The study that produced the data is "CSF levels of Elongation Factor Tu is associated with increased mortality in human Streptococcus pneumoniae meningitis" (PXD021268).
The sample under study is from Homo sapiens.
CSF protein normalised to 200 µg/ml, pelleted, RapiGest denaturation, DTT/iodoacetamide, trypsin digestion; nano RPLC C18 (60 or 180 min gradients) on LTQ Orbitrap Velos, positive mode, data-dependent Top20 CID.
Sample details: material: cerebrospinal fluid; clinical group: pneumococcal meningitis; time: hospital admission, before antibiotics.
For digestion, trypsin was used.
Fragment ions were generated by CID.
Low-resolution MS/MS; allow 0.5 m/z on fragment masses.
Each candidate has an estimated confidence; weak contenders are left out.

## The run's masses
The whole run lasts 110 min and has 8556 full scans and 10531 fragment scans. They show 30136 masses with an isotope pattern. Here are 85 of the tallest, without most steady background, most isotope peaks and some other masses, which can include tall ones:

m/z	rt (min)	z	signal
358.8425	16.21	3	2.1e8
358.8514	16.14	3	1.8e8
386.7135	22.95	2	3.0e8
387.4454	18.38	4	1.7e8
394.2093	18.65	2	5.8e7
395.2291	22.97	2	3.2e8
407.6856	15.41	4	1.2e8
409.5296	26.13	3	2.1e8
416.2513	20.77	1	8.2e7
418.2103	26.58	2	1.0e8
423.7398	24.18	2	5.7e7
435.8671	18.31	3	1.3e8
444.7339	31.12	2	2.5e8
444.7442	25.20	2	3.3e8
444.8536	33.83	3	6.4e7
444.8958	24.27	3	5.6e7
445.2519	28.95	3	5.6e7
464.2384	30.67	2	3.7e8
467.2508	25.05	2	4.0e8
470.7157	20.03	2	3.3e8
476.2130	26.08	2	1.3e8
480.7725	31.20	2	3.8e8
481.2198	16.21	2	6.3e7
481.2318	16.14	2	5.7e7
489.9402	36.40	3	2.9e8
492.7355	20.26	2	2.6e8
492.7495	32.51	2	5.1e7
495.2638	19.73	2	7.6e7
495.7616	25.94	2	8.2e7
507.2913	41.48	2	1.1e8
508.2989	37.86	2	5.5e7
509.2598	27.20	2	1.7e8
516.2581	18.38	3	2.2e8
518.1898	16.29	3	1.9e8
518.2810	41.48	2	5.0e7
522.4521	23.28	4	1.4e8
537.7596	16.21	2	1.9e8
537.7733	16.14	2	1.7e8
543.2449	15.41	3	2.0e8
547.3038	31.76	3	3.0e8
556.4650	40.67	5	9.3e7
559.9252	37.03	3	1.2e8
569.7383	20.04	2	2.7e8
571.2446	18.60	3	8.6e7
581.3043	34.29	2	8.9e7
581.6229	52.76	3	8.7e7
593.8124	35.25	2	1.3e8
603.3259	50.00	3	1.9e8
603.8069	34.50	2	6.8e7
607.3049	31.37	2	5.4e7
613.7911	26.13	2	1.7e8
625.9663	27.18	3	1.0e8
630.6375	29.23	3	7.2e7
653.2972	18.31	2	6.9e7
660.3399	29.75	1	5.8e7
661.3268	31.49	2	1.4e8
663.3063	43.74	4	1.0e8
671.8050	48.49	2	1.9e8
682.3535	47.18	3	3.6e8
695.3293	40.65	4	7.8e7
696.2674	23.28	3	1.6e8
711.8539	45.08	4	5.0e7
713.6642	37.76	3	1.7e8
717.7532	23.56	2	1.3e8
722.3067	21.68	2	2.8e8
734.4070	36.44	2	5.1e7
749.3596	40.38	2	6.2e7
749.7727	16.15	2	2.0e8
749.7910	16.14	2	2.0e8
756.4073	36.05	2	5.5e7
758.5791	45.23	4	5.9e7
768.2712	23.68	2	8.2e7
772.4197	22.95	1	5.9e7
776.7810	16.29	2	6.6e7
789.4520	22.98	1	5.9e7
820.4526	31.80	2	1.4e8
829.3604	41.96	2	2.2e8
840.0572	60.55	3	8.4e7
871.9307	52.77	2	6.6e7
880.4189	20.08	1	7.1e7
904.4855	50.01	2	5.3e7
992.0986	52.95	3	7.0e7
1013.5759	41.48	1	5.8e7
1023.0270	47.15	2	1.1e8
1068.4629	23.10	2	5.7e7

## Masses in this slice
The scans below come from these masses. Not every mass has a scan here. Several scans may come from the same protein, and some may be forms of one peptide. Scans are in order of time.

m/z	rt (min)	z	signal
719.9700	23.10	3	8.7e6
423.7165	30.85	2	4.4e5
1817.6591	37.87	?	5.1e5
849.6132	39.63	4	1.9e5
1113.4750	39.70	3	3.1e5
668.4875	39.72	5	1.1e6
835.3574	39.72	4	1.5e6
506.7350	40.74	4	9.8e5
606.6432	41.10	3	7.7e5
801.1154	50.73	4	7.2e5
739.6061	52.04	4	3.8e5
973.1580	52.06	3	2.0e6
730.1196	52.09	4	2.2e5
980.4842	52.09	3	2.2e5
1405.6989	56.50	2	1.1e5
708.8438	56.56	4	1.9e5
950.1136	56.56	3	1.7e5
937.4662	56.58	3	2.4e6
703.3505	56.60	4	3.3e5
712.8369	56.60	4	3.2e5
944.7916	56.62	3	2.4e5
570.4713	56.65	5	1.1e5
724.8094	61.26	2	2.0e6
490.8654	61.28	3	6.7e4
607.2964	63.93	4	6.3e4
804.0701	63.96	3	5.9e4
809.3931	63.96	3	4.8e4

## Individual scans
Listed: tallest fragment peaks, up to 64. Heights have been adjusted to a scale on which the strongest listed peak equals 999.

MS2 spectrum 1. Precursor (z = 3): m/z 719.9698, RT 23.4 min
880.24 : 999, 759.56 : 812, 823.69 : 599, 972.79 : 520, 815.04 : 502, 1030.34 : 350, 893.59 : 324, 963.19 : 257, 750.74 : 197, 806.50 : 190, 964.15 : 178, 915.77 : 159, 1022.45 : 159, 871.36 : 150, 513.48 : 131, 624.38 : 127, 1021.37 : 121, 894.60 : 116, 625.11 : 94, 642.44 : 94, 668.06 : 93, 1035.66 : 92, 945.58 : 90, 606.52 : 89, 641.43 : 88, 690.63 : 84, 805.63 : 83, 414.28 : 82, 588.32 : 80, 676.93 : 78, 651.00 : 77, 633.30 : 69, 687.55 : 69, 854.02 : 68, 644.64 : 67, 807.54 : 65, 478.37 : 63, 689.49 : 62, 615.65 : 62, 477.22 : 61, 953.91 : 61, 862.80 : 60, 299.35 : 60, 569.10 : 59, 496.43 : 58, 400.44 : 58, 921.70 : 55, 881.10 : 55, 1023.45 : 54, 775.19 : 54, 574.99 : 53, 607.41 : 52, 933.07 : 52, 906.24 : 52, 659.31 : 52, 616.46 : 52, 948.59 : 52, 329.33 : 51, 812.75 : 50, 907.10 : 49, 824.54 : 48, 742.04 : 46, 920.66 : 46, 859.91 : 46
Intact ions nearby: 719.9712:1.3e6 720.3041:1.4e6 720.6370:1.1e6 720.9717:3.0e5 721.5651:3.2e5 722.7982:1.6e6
Candidate sequences: no reliable match

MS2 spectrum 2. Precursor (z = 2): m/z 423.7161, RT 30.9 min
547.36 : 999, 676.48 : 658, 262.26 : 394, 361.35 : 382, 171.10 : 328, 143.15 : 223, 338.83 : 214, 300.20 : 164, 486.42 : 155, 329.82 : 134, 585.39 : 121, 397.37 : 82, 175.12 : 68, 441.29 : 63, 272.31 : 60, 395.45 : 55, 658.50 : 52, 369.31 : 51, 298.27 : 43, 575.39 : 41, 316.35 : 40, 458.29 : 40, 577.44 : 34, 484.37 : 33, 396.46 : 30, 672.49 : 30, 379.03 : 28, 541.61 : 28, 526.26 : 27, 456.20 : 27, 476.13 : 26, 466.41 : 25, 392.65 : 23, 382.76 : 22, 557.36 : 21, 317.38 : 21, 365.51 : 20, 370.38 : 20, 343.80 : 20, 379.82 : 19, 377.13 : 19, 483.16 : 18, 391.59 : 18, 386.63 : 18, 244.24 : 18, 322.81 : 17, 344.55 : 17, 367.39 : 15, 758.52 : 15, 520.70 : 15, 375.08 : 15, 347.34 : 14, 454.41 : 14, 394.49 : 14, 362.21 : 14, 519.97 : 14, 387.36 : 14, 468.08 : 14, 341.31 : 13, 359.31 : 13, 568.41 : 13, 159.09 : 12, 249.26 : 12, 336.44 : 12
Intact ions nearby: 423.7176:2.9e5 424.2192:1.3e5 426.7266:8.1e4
Candidate sequences:
- GLEWVSGV: 0.90
From: Probable non-functional immunoglobulin heavy variable 3-35 (IGHV3-35, A0A0C4DH35) (or a close relative)
Annotated peaks:
ion	m/z
a2	143.15
b2	171.10
y2	175.12
y3	262.26
a3	272.31
b3	300.20
y4	361.35
y4 iso1	362.21
a4	458.29
b4	486.42
y5	547.36
a5	557.36
b5	585.39
y6-H2O	658.50
b6	672.49
y6	676.48

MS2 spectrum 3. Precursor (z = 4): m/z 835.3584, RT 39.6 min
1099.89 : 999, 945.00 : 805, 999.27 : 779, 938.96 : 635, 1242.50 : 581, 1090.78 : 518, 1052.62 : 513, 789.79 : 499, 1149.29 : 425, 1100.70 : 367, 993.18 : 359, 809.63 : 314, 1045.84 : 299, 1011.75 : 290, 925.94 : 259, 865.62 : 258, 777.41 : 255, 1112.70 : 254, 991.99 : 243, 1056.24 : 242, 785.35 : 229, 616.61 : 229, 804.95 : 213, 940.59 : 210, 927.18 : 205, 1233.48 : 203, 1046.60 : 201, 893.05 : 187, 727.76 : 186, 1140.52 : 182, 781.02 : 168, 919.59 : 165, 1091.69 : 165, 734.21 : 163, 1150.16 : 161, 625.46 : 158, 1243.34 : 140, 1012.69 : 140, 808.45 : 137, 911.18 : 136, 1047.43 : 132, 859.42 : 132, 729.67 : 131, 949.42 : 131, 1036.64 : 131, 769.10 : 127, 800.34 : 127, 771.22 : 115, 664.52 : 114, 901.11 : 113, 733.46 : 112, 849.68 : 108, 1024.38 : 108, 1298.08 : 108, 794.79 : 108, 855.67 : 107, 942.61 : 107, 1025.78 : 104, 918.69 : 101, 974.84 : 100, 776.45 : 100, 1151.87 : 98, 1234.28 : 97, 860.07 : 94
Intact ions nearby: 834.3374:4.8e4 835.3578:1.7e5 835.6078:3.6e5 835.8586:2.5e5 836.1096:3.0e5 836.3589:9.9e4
Candidate sequences:
- SPC[Carbamidomethyl]YGYQWVSEEHEEAHHTAYLVFSPSK: 0.99
From: Alpha-2-macroglobulin (A2M, P01023)
Annotated peaks:
ion	m/z
y6	664.52
y7	777.41
y8	940.59
y25+++	999.27
y9	1011.75
y9 iso1	1012.69
b17++	1045.84
y26+++	1052.62
y18++	1056.24
y19++	1099.89
y10	1112.70
y20++	1149.29
y21++	1242.50

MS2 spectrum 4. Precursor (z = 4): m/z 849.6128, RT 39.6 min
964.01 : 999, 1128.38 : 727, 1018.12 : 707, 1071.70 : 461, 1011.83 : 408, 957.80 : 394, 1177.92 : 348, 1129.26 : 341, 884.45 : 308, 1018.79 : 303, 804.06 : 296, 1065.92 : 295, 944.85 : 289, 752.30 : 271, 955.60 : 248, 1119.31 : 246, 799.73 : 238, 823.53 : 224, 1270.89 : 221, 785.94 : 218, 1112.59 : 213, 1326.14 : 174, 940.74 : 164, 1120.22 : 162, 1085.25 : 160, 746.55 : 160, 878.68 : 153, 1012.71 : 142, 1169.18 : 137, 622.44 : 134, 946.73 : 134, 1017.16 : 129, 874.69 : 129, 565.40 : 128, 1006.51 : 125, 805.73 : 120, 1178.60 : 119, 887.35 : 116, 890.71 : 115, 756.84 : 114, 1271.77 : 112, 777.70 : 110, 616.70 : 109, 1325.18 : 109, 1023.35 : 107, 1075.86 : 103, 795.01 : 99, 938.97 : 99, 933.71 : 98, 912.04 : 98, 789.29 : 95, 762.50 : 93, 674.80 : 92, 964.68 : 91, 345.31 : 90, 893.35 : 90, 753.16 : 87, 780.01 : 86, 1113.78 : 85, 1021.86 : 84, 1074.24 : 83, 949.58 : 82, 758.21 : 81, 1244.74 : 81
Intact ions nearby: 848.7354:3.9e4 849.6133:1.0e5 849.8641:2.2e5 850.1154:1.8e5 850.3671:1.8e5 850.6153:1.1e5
Candidate sequences:
- SPC[Carbamidomethyl]YGYQWVSEEHEEAH[Carbamidomethyl]HTAYLVFSPSK: 0.25
- SPC[Carbamidomethyl]YGYQWVSEEHEEAHH[Carbamidomethyl]TAYLVFSPSK: 0.20
- SPC[Carbamidomethyl]YGYQWVSEEH[Carbamidomethyl]EEAHHTAYLVFSPSK: 0.10
- SPC[Carbamidomethyl]YGYQWVSEEHE[Carbamidomethyl]EAHHTAYLVFSPSK: 0.05
From: Alpha-2-macroglobulin (A2M, P01023), if the peptide is right
Annotated peaks for the leading candidate:
ion	m/z
b3	345.31
y5 or b5	565.40
y13++	758.21
y7	777.70
y15++	887.35
y8	940.74
y23+++ or b23+++	944.85
y16++	955.60
y9	1011.83
y9 iso1	1012.71
y25+++	1018.12
b17++	1074.24
y10	1112.59
y10 iso1	1113.78
y19++	1128.38
y20++	1177.92
y21++	1270.89

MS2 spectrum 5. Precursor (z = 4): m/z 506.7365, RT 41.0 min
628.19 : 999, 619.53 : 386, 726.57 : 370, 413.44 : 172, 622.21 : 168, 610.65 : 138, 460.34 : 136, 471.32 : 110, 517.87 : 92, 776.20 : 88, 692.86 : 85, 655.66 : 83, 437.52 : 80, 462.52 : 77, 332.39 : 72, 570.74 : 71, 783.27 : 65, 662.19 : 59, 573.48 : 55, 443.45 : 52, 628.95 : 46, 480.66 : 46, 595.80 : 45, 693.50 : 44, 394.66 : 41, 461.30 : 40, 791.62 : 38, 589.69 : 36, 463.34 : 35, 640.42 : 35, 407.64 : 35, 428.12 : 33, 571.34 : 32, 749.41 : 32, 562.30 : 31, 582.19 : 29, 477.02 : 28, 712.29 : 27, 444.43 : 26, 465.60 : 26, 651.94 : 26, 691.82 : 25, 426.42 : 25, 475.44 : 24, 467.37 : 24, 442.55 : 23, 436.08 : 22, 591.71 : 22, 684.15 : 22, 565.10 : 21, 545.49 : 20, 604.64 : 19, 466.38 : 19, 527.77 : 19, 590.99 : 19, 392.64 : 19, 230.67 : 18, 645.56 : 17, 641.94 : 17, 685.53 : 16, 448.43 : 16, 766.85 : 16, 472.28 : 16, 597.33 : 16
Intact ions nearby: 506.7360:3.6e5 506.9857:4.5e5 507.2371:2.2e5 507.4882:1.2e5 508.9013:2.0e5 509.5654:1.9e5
Candidate sequences:
- AAPSVTLFPPSSEELQANK, carrying a potassium ion in place of a proton (+37.956 Da) at an undetermined site: 0.40
From: Immunoglobulin lambda constant 2 (IGLC2, P0DOY2) (or a close relative), if the peptide is right
Annotated peaks:
ion	m/z
y3	332.39
b5	426.42
y4	460.34
y4 iso1	461.30
y5	573.48
y11-H2O++	610.65
y11++	619.53
b7	640.42
y12++	692.86
b14++	726.57

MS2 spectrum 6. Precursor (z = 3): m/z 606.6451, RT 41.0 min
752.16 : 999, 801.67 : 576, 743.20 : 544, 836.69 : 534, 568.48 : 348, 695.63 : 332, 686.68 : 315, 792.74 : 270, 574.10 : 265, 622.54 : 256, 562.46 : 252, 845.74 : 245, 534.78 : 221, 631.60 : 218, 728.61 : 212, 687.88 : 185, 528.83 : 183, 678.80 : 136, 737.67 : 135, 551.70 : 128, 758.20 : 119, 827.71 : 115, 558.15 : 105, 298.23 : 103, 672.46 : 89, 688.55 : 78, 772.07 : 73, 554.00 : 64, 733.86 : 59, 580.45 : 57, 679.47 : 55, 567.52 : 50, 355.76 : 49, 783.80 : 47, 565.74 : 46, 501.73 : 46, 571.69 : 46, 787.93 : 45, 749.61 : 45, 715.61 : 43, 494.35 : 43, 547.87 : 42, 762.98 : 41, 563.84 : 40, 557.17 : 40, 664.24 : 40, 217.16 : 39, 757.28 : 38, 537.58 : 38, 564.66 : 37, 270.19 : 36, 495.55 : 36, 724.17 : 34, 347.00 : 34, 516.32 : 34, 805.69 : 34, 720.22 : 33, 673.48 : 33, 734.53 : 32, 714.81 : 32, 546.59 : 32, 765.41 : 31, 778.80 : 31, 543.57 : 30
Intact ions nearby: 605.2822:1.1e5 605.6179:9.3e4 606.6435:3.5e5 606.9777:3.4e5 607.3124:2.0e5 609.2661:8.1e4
Candidate sequences: not identified

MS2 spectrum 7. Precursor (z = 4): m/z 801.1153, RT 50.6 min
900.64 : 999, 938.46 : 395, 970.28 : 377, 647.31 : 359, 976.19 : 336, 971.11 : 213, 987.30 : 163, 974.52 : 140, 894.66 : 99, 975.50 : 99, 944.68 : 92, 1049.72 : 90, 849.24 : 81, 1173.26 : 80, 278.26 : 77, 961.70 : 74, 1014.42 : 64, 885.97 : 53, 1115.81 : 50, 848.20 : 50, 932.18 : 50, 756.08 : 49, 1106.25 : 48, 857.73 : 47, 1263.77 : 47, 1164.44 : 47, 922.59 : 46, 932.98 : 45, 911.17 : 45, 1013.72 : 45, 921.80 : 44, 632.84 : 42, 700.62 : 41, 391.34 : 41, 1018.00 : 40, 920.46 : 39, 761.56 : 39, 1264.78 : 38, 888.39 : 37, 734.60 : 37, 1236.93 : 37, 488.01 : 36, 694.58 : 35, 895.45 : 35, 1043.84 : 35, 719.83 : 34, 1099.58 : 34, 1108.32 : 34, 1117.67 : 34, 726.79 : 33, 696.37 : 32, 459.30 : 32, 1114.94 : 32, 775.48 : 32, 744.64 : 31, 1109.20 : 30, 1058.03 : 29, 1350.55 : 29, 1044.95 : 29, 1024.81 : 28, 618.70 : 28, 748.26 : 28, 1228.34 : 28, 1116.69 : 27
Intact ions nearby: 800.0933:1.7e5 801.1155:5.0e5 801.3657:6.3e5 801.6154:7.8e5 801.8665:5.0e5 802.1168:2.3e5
Candidate sequences: unknown

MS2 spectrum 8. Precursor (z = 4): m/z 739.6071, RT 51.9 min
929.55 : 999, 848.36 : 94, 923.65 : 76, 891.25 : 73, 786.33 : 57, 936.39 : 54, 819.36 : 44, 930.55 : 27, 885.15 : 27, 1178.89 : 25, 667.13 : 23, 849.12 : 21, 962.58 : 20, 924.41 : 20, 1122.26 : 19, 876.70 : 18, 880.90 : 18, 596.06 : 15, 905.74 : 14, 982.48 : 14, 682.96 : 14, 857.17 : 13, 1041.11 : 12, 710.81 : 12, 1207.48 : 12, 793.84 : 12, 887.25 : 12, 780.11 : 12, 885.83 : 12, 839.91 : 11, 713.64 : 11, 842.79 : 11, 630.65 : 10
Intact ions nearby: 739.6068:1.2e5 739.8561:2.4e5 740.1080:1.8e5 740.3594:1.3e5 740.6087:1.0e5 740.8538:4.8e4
Candidate sequences: no reliable match

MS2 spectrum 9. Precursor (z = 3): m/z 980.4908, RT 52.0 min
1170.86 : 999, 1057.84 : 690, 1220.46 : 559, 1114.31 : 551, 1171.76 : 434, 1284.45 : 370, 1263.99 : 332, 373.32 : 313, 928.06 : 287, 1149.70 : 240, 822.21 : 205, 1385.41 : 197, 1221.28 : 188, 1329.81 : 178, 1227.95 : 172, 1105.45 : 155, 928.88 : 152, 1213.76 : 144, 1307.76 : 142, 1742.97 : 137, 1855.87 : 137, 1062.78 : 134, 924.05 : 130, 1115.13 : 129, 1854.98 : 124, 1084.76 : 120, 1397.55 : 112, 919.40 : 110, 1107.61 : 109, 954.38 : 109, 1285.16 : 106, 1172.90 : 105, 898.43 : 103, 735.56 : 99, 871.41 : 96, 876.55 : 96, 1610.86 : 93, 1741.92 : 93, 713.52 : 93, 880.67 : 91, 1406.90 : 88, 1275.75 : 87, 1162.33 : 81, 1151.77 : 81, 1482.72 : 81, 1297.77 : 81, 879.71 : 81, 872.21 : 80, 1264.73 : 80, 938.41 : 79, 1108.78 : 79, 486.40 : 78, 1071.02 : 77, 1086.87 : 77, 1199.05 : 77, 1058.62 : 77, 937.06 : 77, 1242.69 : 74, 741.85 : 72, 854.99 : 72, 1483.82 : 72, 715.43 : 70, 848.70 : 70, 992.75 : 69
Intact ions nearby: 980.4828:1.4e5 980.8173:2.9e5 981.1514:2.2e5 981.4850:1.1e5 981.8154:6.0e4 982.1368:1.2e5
Candidate sequences: no reliable match

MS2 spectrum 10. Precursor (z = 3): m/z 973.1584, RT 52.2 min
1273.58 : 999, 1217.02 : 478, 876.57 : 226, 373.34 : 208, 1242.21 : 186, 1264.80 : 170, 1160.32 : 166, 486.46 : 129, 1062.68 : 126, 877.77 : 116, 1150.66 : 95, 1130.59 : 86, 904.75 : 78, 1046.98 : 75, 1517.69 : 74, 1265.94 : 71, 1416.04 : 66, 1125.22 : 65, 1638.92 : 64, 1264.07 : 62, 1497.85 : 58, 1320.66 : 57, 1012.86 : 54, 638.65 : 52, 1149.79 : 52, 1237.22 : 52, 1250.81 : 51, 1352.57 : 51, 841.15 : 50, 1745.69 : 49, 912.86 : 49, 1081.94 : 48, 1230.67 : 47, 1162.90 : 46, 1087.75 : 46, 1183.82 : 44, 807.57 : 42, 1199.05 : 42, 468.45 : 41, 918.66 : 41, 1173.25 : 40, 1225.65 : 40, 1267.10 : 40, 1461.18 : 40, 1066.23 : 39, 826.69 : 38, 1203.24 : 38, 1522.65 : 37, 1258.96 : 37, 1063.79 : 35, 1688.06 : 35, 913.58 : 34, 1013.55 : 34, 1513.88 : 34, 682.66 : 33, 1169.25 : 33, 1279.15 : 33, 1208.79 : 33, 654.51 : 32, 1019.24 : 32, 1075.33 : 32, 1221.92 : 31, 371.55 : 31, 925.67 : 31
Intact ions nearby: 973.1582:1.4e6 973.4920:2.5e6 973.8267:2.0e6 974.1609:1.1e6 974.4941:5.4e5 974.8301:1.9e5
Candidate sequences:
- AVDQSVLLMKPDAELSASSVYNLLPEK: 0.90
From: Alpha-2-macroglobulin (A2M, P01023)
Annotated peaks:
ion	m/z
y3	373.34
y4-H2O	468.45
y4	486.46
b8	826.69
y7	876.57
y7 iso1	877.77
y9	1062.68
y9 iso1	1063.79
y10	1149.79
y21-H2O++	1150.66
b22++	1160.32
b23++	1217.02
b24++	1273.58
b14	1497.85

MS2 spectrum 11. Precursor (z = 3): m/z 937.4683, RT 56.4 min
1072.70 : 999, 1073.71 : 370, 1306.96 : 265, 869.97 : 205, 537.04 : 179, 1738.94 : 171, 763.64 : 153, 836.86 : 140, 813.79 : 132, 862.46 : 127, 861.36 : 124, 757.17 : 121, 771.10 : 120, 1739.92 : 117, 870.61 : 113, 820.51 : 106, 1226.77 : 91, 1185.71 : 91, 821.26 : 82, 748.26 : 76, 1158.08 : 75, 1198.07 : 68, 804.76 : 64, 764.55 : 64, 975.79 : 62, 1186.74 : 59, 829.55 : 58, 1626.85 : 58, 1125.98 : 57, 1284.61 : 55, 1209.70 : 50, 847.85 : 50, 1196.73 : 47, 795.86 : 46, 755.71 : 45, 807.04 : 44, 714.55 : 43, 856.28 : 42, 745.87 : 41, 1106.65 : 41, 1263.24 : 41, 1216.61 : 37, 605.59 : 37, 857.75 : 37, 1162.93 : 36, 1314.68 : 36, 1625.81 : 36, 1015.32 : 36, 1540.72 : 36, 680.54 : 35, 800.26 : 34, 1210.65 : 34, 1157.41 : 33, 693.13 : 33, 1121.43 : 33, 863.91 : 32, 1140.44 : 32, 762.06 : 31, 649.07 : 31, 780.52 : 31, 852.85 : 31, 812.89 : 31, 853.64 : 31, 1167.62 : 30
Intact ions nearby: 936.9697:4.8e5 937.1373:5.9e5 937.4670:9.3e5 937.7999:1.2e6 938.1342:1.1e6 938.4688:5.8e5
Candidate sequences:
- VVSMDENFHPLNELIPLVYIQDPK: 0.99
From: Alpha-2-macroglobulin (A2M, P01023)
Annotated peaks:
ion	m/z
y9++	537.04
y12++	714.55
b13++	757.17
y6	763.64
y6 iso1	764.55
b14++	813.79
y21-H2O+++ or y21-NH3+++	836.86
b15-H2O++ or b15-NH3++	861.36
y7	862.46
b15++	869.97
y9	1072.70
y9 iso1	1073.71
y19++	1140.44
b20++	1162.93
y10	1185.71
y10 iso1	1186.74
b21++	1226.77
y21++	1263.24
y22++	1306.96
b14	1625.81
b15	1738.94
b15 iso1	1739.92

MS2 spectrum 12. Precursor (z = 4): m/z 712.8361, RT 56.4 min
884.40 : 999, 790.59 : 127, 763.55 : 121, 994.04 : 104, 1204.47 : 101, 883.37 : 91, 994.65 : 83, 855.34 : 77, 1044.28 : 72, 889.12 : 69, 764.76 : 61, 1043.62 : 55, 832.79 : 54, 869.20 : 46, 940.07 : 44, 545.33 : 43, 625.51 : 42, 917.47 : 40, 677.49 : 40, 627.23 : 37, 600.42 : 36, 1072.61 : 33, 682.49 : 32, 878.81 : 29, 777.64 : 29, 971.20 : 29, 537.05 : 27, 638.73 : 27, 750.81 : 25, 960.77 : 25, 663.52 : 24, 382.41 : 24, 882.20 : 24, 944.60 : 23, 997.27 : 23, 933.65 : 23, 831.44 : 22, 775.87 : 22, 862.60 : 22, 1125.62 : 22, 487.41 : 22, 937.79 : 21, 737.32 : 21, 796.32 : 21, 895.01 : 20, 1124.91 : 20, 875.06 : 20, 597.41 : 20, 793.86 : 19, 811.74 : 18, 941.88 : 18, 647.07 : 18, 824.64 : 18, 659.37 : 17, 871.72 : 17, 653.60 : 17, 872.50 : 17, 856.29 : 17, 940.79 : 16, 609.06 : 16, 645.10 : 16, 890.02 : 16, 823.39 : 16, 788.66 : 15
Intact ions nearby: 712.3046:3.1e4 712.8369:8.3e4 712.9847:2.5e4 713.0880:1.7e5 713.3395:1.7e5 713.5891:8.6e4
Compared with scan 11, the neutral mass is about 37.93 Da heavier. Recurring here: that scan's y6, y7 and y9. Shifted by that mass, divided by the ion's charge: scan 11's b13++ to 775.87, b15++ to 889.12.
Candidate sequences:
- VVSMDENFHPLNELIPLVYIQDPK, carrying a calcium ion in place of two protons (+37.947 Da) at an undetermined site: 0.90
From: Alpha-2-macroglobulin (A2M, P01023)
Annotated peaks:
ion	m/z
y4	487.41
y5	600.42
y6	763.55
b13++	775.87
b7-NH3	796.32
y7	862.60
y22+++	884.40
b15++	889.12
b17++	994.04
b18++	1043.62
y9	1072.61

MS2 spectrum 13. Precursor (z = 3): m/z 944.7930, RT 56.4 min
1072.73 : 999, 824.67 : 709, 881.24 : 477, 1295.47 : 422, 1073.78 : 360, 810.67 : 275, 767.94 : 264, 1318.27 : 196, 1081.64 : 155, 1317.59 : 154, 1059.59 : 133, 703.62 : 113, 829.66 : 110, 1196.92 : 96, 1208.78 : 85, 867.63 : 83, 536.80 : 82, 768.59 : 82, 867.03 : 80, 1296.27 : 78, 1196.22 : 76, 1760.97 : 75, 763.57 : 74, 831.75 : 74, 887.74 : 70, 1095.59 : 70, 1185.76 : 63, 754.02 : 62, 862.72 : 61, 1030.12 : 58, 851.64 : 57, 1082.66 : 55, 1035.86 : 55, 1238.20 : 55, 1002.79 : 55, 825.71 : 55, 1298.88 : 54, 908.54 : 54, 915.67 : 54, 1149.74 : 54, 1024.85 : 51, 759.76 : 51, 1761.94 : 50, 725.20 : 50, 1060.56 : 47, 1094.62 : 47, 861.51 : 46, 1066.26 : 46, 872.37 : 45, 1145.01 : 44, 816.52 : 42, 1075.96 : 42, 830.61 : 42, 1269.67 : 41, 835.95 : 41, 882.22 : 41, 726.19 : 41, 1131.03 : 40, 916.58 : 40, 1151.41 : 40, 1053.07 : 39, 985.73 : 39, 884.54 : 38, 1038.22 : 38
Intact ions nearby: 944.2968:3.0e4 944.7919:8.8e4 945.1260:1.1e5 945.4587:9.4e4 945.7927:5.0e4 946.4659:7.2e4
Relative to scan 11, this peptide measures about 21.97 Da heavier. Shared peaks include that scan's y6, y7, y9, y9++ and y10. Moved by the same mass, divided by the ion's charge: scan 11's b14++ to 824.67, b15 to 1760.97, b15++ to 881.24, y19++ to 1151.41, y22++ to 1317.59.
Candidate sequences:
- VVSMDENFHPLNELIPLVYIQDPK with a sodium ion in place of a proton (+21.982 Da); the site is not settled: 0.90
From: Alpha-2-macroglobulin (A2M, P01023)
Annotated peaks:
ion	m/z
y9++	536.80
b12++	703.62
y6	763.57
b13++ or y19+++	767.94
b14++	824.67
y7	862.72
y15-H2O++	867.63
b15++	881.24
b18++	1035.86
y9	1072.73
y9 iso1	1073.78
y18++	1075.96
b9	1081.64
b9 iso1	1082.66
y19++	1151.41
y10	1185.76
y20++	1208.78
b22++	1295.47
y11	1298.88
y22++	1317.59
b15	1760.97
b15 iso1	1761.94

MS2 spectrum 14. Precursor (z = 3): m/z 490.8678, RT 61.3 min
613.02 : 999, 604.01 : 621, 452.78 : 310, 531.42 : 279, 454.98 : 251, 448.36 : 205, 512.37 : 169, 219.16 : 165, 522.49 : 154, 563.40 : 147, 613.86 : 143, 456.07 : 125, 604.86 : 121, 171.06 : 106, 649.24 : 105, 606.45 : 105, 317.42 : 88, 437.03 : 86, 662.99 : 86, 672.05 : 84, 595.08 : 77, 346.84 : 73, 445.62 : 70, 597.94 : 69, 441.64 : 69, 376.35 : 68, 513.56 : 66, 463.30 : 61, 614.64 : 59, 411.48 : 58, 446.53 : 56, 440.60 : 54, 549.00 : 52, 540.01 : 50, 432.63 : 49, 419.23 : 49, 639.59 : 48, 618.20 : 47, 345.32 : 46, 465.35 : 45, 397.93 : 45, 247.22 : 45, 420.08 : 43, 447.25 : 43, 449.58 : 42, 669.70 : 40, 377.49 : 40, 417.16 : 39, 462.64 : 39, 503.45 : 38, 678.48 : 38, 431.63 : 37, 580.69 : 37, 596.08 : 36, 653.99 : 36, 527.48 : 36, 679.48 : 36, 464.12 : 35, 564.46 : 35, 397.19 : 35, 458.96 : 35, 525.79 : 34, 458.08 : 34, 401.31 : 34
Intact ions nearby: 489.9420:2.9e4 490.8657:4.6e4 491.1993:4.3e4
Candidate sequences:
- DMYSFLEDMGLK with a sodium ion in place of a proton (+21.982 Da) (unlocalised): 0.90
From: Alpha-2-macroglobulin (A2M, P01023)
Annotated peaks:
ion	m/z
a2	219.16
b2	247.22
y3	317.42
y4	448.36
b7++	454.98
b8++	512.37
y9-H2O++	522.49
y9++	531.42
y5	563.40
y5 iso1	564.46
y10-H2O++	604.01
b10++	606.45
y10++	613.02
b11++	662.99

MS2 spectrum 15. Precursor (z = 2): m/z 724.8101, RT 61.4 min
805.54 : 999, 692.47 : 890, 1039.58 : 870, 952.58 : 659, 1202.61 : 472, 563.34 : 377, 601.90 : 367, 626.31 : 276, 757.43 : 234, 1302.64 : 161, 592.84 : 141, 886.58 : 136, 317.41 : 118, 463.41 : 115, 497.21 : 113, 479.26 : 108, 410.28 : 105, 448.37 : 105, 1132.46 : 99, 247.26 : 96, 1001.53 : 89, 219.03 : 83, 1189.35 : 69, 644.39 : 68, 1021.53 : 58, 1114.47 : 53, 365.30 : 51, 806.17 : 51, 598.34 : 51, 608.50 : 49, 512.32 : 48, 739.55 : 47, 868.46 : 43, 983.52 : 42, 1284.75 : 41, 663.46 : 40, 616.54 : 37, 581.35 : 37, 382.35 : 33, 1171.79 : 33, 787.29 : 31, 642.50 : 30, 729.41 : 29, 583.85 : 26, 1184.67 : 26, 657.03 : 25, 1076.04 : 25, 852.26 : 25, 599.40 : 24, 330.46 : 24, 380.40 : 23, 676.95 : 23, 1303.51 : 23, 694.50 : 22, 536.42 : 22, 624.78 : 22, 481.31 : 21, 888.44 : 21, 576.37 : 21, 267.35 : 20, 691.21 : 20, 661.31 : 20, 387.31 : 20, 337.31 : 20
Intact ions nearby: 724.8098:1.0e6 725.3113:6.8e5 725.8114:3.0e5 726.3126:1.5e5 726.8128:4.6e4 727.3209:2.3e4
Against scan 14, this peptide measures about 21.98 Da lighter. Recurring here: scan 14's b2, y3, y4 and y5. Shifted by that mass, divided by the ion's charge: scan 14's y10++ to 601.90.
Candidate sequences:
- DMYSFLEDMGLK: 0.99
From: Alpha-2-macroglobulin (A2M, P01023)
Annotated peaks:
ion	m/z
b2	247.26
y3	317.41
a3	382.35
b3	410.28
y4	448.37
b4-H2O	479.26
b4	497.21
y5	563.34
y10-H2O++	592.84
y10++	601.90
b5-H2O	626.31
b5	644.39
y6	692.47
a6	729.41
b6-H2O	739.55
b6	757.43
y7	805.54
b7-H2O	868.46
b7	886.58
y8	952.58
b8-H2O	983.52
b8	1001.53
y9-H2O	1021.53
y9	1039.58
b9-H2O	1114.47
b9	1132.46
y10-H2O	1184.67
y10	1202.61
b11-H2O	1284.75
b11	1302.64
b11 iso1	1303.51

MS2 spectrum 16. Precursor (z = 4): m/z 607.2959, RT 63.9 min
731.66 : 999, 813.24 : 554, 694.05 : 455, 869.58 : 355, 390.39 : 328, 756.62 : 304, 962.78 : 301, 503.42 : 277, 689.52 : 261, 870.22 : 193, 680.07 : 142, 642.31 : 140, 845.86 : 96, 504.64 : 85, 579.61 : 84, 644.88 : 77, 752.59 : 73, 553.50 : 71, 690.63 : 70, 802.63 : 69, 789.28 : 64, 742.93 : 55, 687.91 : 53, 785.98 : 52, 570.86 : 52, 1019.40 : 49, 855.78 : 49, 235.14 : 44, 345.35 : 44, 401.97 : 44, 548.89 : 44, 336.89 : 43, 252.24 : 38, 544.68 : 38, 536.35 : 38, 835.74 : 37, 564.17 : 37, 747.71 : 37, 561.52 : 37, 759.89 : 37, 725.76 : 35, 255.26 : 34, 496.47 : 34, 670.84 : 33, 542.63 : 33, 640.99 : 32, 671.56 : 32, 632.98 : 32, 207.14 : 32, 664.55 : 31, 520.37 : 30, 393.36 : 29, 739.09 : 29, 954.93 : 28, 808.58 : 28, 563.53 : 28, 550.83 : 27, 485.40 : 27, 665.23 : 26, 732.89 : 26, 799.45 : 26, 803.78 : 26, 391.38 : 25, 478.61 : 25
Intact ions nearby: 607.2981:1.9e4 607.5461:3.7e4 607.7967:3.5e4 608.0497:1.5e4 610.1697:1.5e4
Candidate sequences:
- AYIFIDEAHITQALIWLSQR and a calcium ion in place of two protons (+37.947 Da), position not fixed by the fragments: 0.90
From: Alpha-2-macroglobulin (A2M, P01023)
Annotated peaks:
ion	m/z
b2	235.14
y3	390.39
y3 iso1	391.38
y4	503.42
y11++	665.23
y5	689.52
y5 iso1	690.63
y17+++	694.05
y18+++	731.66
b13++	756.62
y6	802.63
y6 iso1	803.78
b14++	813.24
b15++	869.58
b16++	962.78

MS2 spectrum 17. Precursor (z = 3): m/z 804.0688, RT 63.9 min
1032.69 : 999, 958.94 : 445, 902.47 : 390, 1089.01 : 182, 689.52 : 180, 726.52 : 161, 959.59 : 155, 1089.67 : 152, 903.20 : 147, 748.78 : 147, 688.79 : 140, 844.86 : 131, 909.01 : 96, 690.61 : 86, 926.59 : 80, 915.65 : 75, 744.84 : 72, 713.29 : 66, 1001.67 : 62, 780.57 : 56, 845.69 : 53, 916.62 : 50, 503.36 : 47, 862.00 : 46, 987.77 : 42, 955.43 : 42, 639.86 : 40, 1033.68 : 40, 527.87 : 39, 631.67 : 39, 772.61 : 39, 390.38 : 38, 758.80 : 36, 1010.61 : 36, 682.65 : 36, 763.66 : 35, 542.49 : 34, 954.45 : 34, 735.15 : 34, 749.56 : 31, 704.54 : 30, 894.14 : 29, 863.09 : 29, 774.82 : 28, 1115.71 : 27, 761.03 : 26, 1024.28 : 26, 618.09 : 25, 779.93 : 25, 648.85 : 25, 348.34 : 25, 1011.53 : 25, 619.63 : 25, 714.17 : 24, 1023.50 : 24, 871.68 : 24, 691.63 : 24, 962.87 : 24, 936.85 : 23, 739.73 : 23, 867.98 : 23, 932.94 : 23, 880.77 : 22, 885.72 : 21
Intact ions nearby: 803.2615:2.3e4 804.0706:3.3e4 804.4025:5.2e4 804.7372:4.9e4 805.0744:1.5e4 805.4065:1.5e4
Candidate sequences: no peptide assigned

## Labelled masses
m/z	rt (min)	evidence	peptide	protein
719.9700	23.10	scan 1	not assigned	-
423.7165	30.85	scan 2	GLEWVSGV	IGHV3-35 (or a close relative)
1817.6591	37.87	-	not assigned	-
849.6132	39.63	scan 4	SPC[Carbamidomethyl]YGYQWVSEEHEEAH[Carbamidomethyl]HTAYLVFSPSK (only a guess)	A2M, if the peptide is right
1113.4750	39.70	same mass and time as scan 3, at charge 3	SPC[Carbamidomethyl]YGYQWVSEEHEEAHHTAYLVFSPSK	A2M
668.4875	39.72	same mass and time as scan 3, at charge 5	SPC[Carbamidomethyl]YGYQWVSEEHEEAHHTAYLVFSPSK	A2M
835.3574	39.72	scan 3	SPC[Carbamidomethyl]YGYQWVSEEHEEAHHTAYLVFSPSK	A2M
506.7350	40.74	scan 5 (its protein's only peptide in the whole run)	AAPSVTLFPPSSEELQANK with a potassium ion in place of a proton (+37.956 Da) (unlocalised) (only a guess)	IGLC2 (or a close relative), if the peptide is right (rests on one peptide)
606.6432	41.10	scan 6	not assigned	-
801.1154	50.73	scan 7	not assigned	-
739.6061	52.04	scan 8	not assigned	-
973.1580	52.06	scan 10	AVDQSVLLMKPDAELSASSVYNLLPEK	A2M
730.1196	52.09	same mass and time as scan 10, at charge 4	AVDQSVLLMKPDAELSASSVYNLLPEK	A2M
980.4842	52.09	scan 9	not assigned	-
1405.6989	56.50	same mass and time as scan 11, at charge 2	VVSMDENFHPLNELIPLVYIQDPK	A2M
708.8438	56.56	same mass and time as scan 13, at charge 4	VVSMDENFHPLNELIPLVYIQDPK with a sodium ion in place of a proton (+21.982 Da) (unlocalised)	A2M
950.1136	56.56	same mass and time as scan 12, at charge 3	VVSMDENFHPLNELIPLVYIQDPK, carrying a calcium ion in place of two protons (+37.947 Da) at an undetermined site	A2M
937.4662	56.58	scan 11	VVSMDENFHPLNELIPLVYIQDPK	A2M
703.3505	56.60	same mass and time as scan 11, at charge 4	VVSMDENFHPLNELIPLVYIQDPK	A2M
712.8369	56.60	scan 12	VVSMDENFHPLNELIPLVYIQDPK, carrying a calcium ion in place of two protons (+37.947 Da) at an undetermined site	A2M
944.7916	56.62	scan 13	VVSMDENFHPLNELIPLVYIQDPK plus a sodium ion in place of a proton (+21.982 Da), site not determined	A2M
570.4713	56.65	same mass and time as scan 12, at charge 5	VVSMDENFHPLNELIPLVYIQDPK plus a calcium ion in place of two protons (+37.947 Da), site not determined	A2M
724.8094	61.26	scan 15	DMYSFLEDMGLK	A2M
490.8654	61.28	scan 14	DMYSFLEDMGLK, carrying a sodium ion in place of a proton (+21.982 Da) at an undetermined site	A2M
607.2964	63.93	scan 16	AYIFIDEAHITQALIWLSQR plus a calcium ion in place of two protons (+37.947 Da), site not determined	A2M
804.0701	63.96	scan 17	not assigned	-
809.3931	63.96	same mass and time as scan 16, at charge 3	AYIFIDEAHITQALIWLSQR with a calcium ion in place of two protons (+37.947 Da) (unlocalised)	A2M

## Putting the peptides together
- Scans 3, 10, 11, 12, 13, 14, 15 and 16: 5 peptides of Alpha-2-macroglobulin (A2M, P01023). These scans cover residues 148-171, 429-456, 599-625, 665-676 and 1054-1073 of its 1474 residues. Scan 4 may belong here too.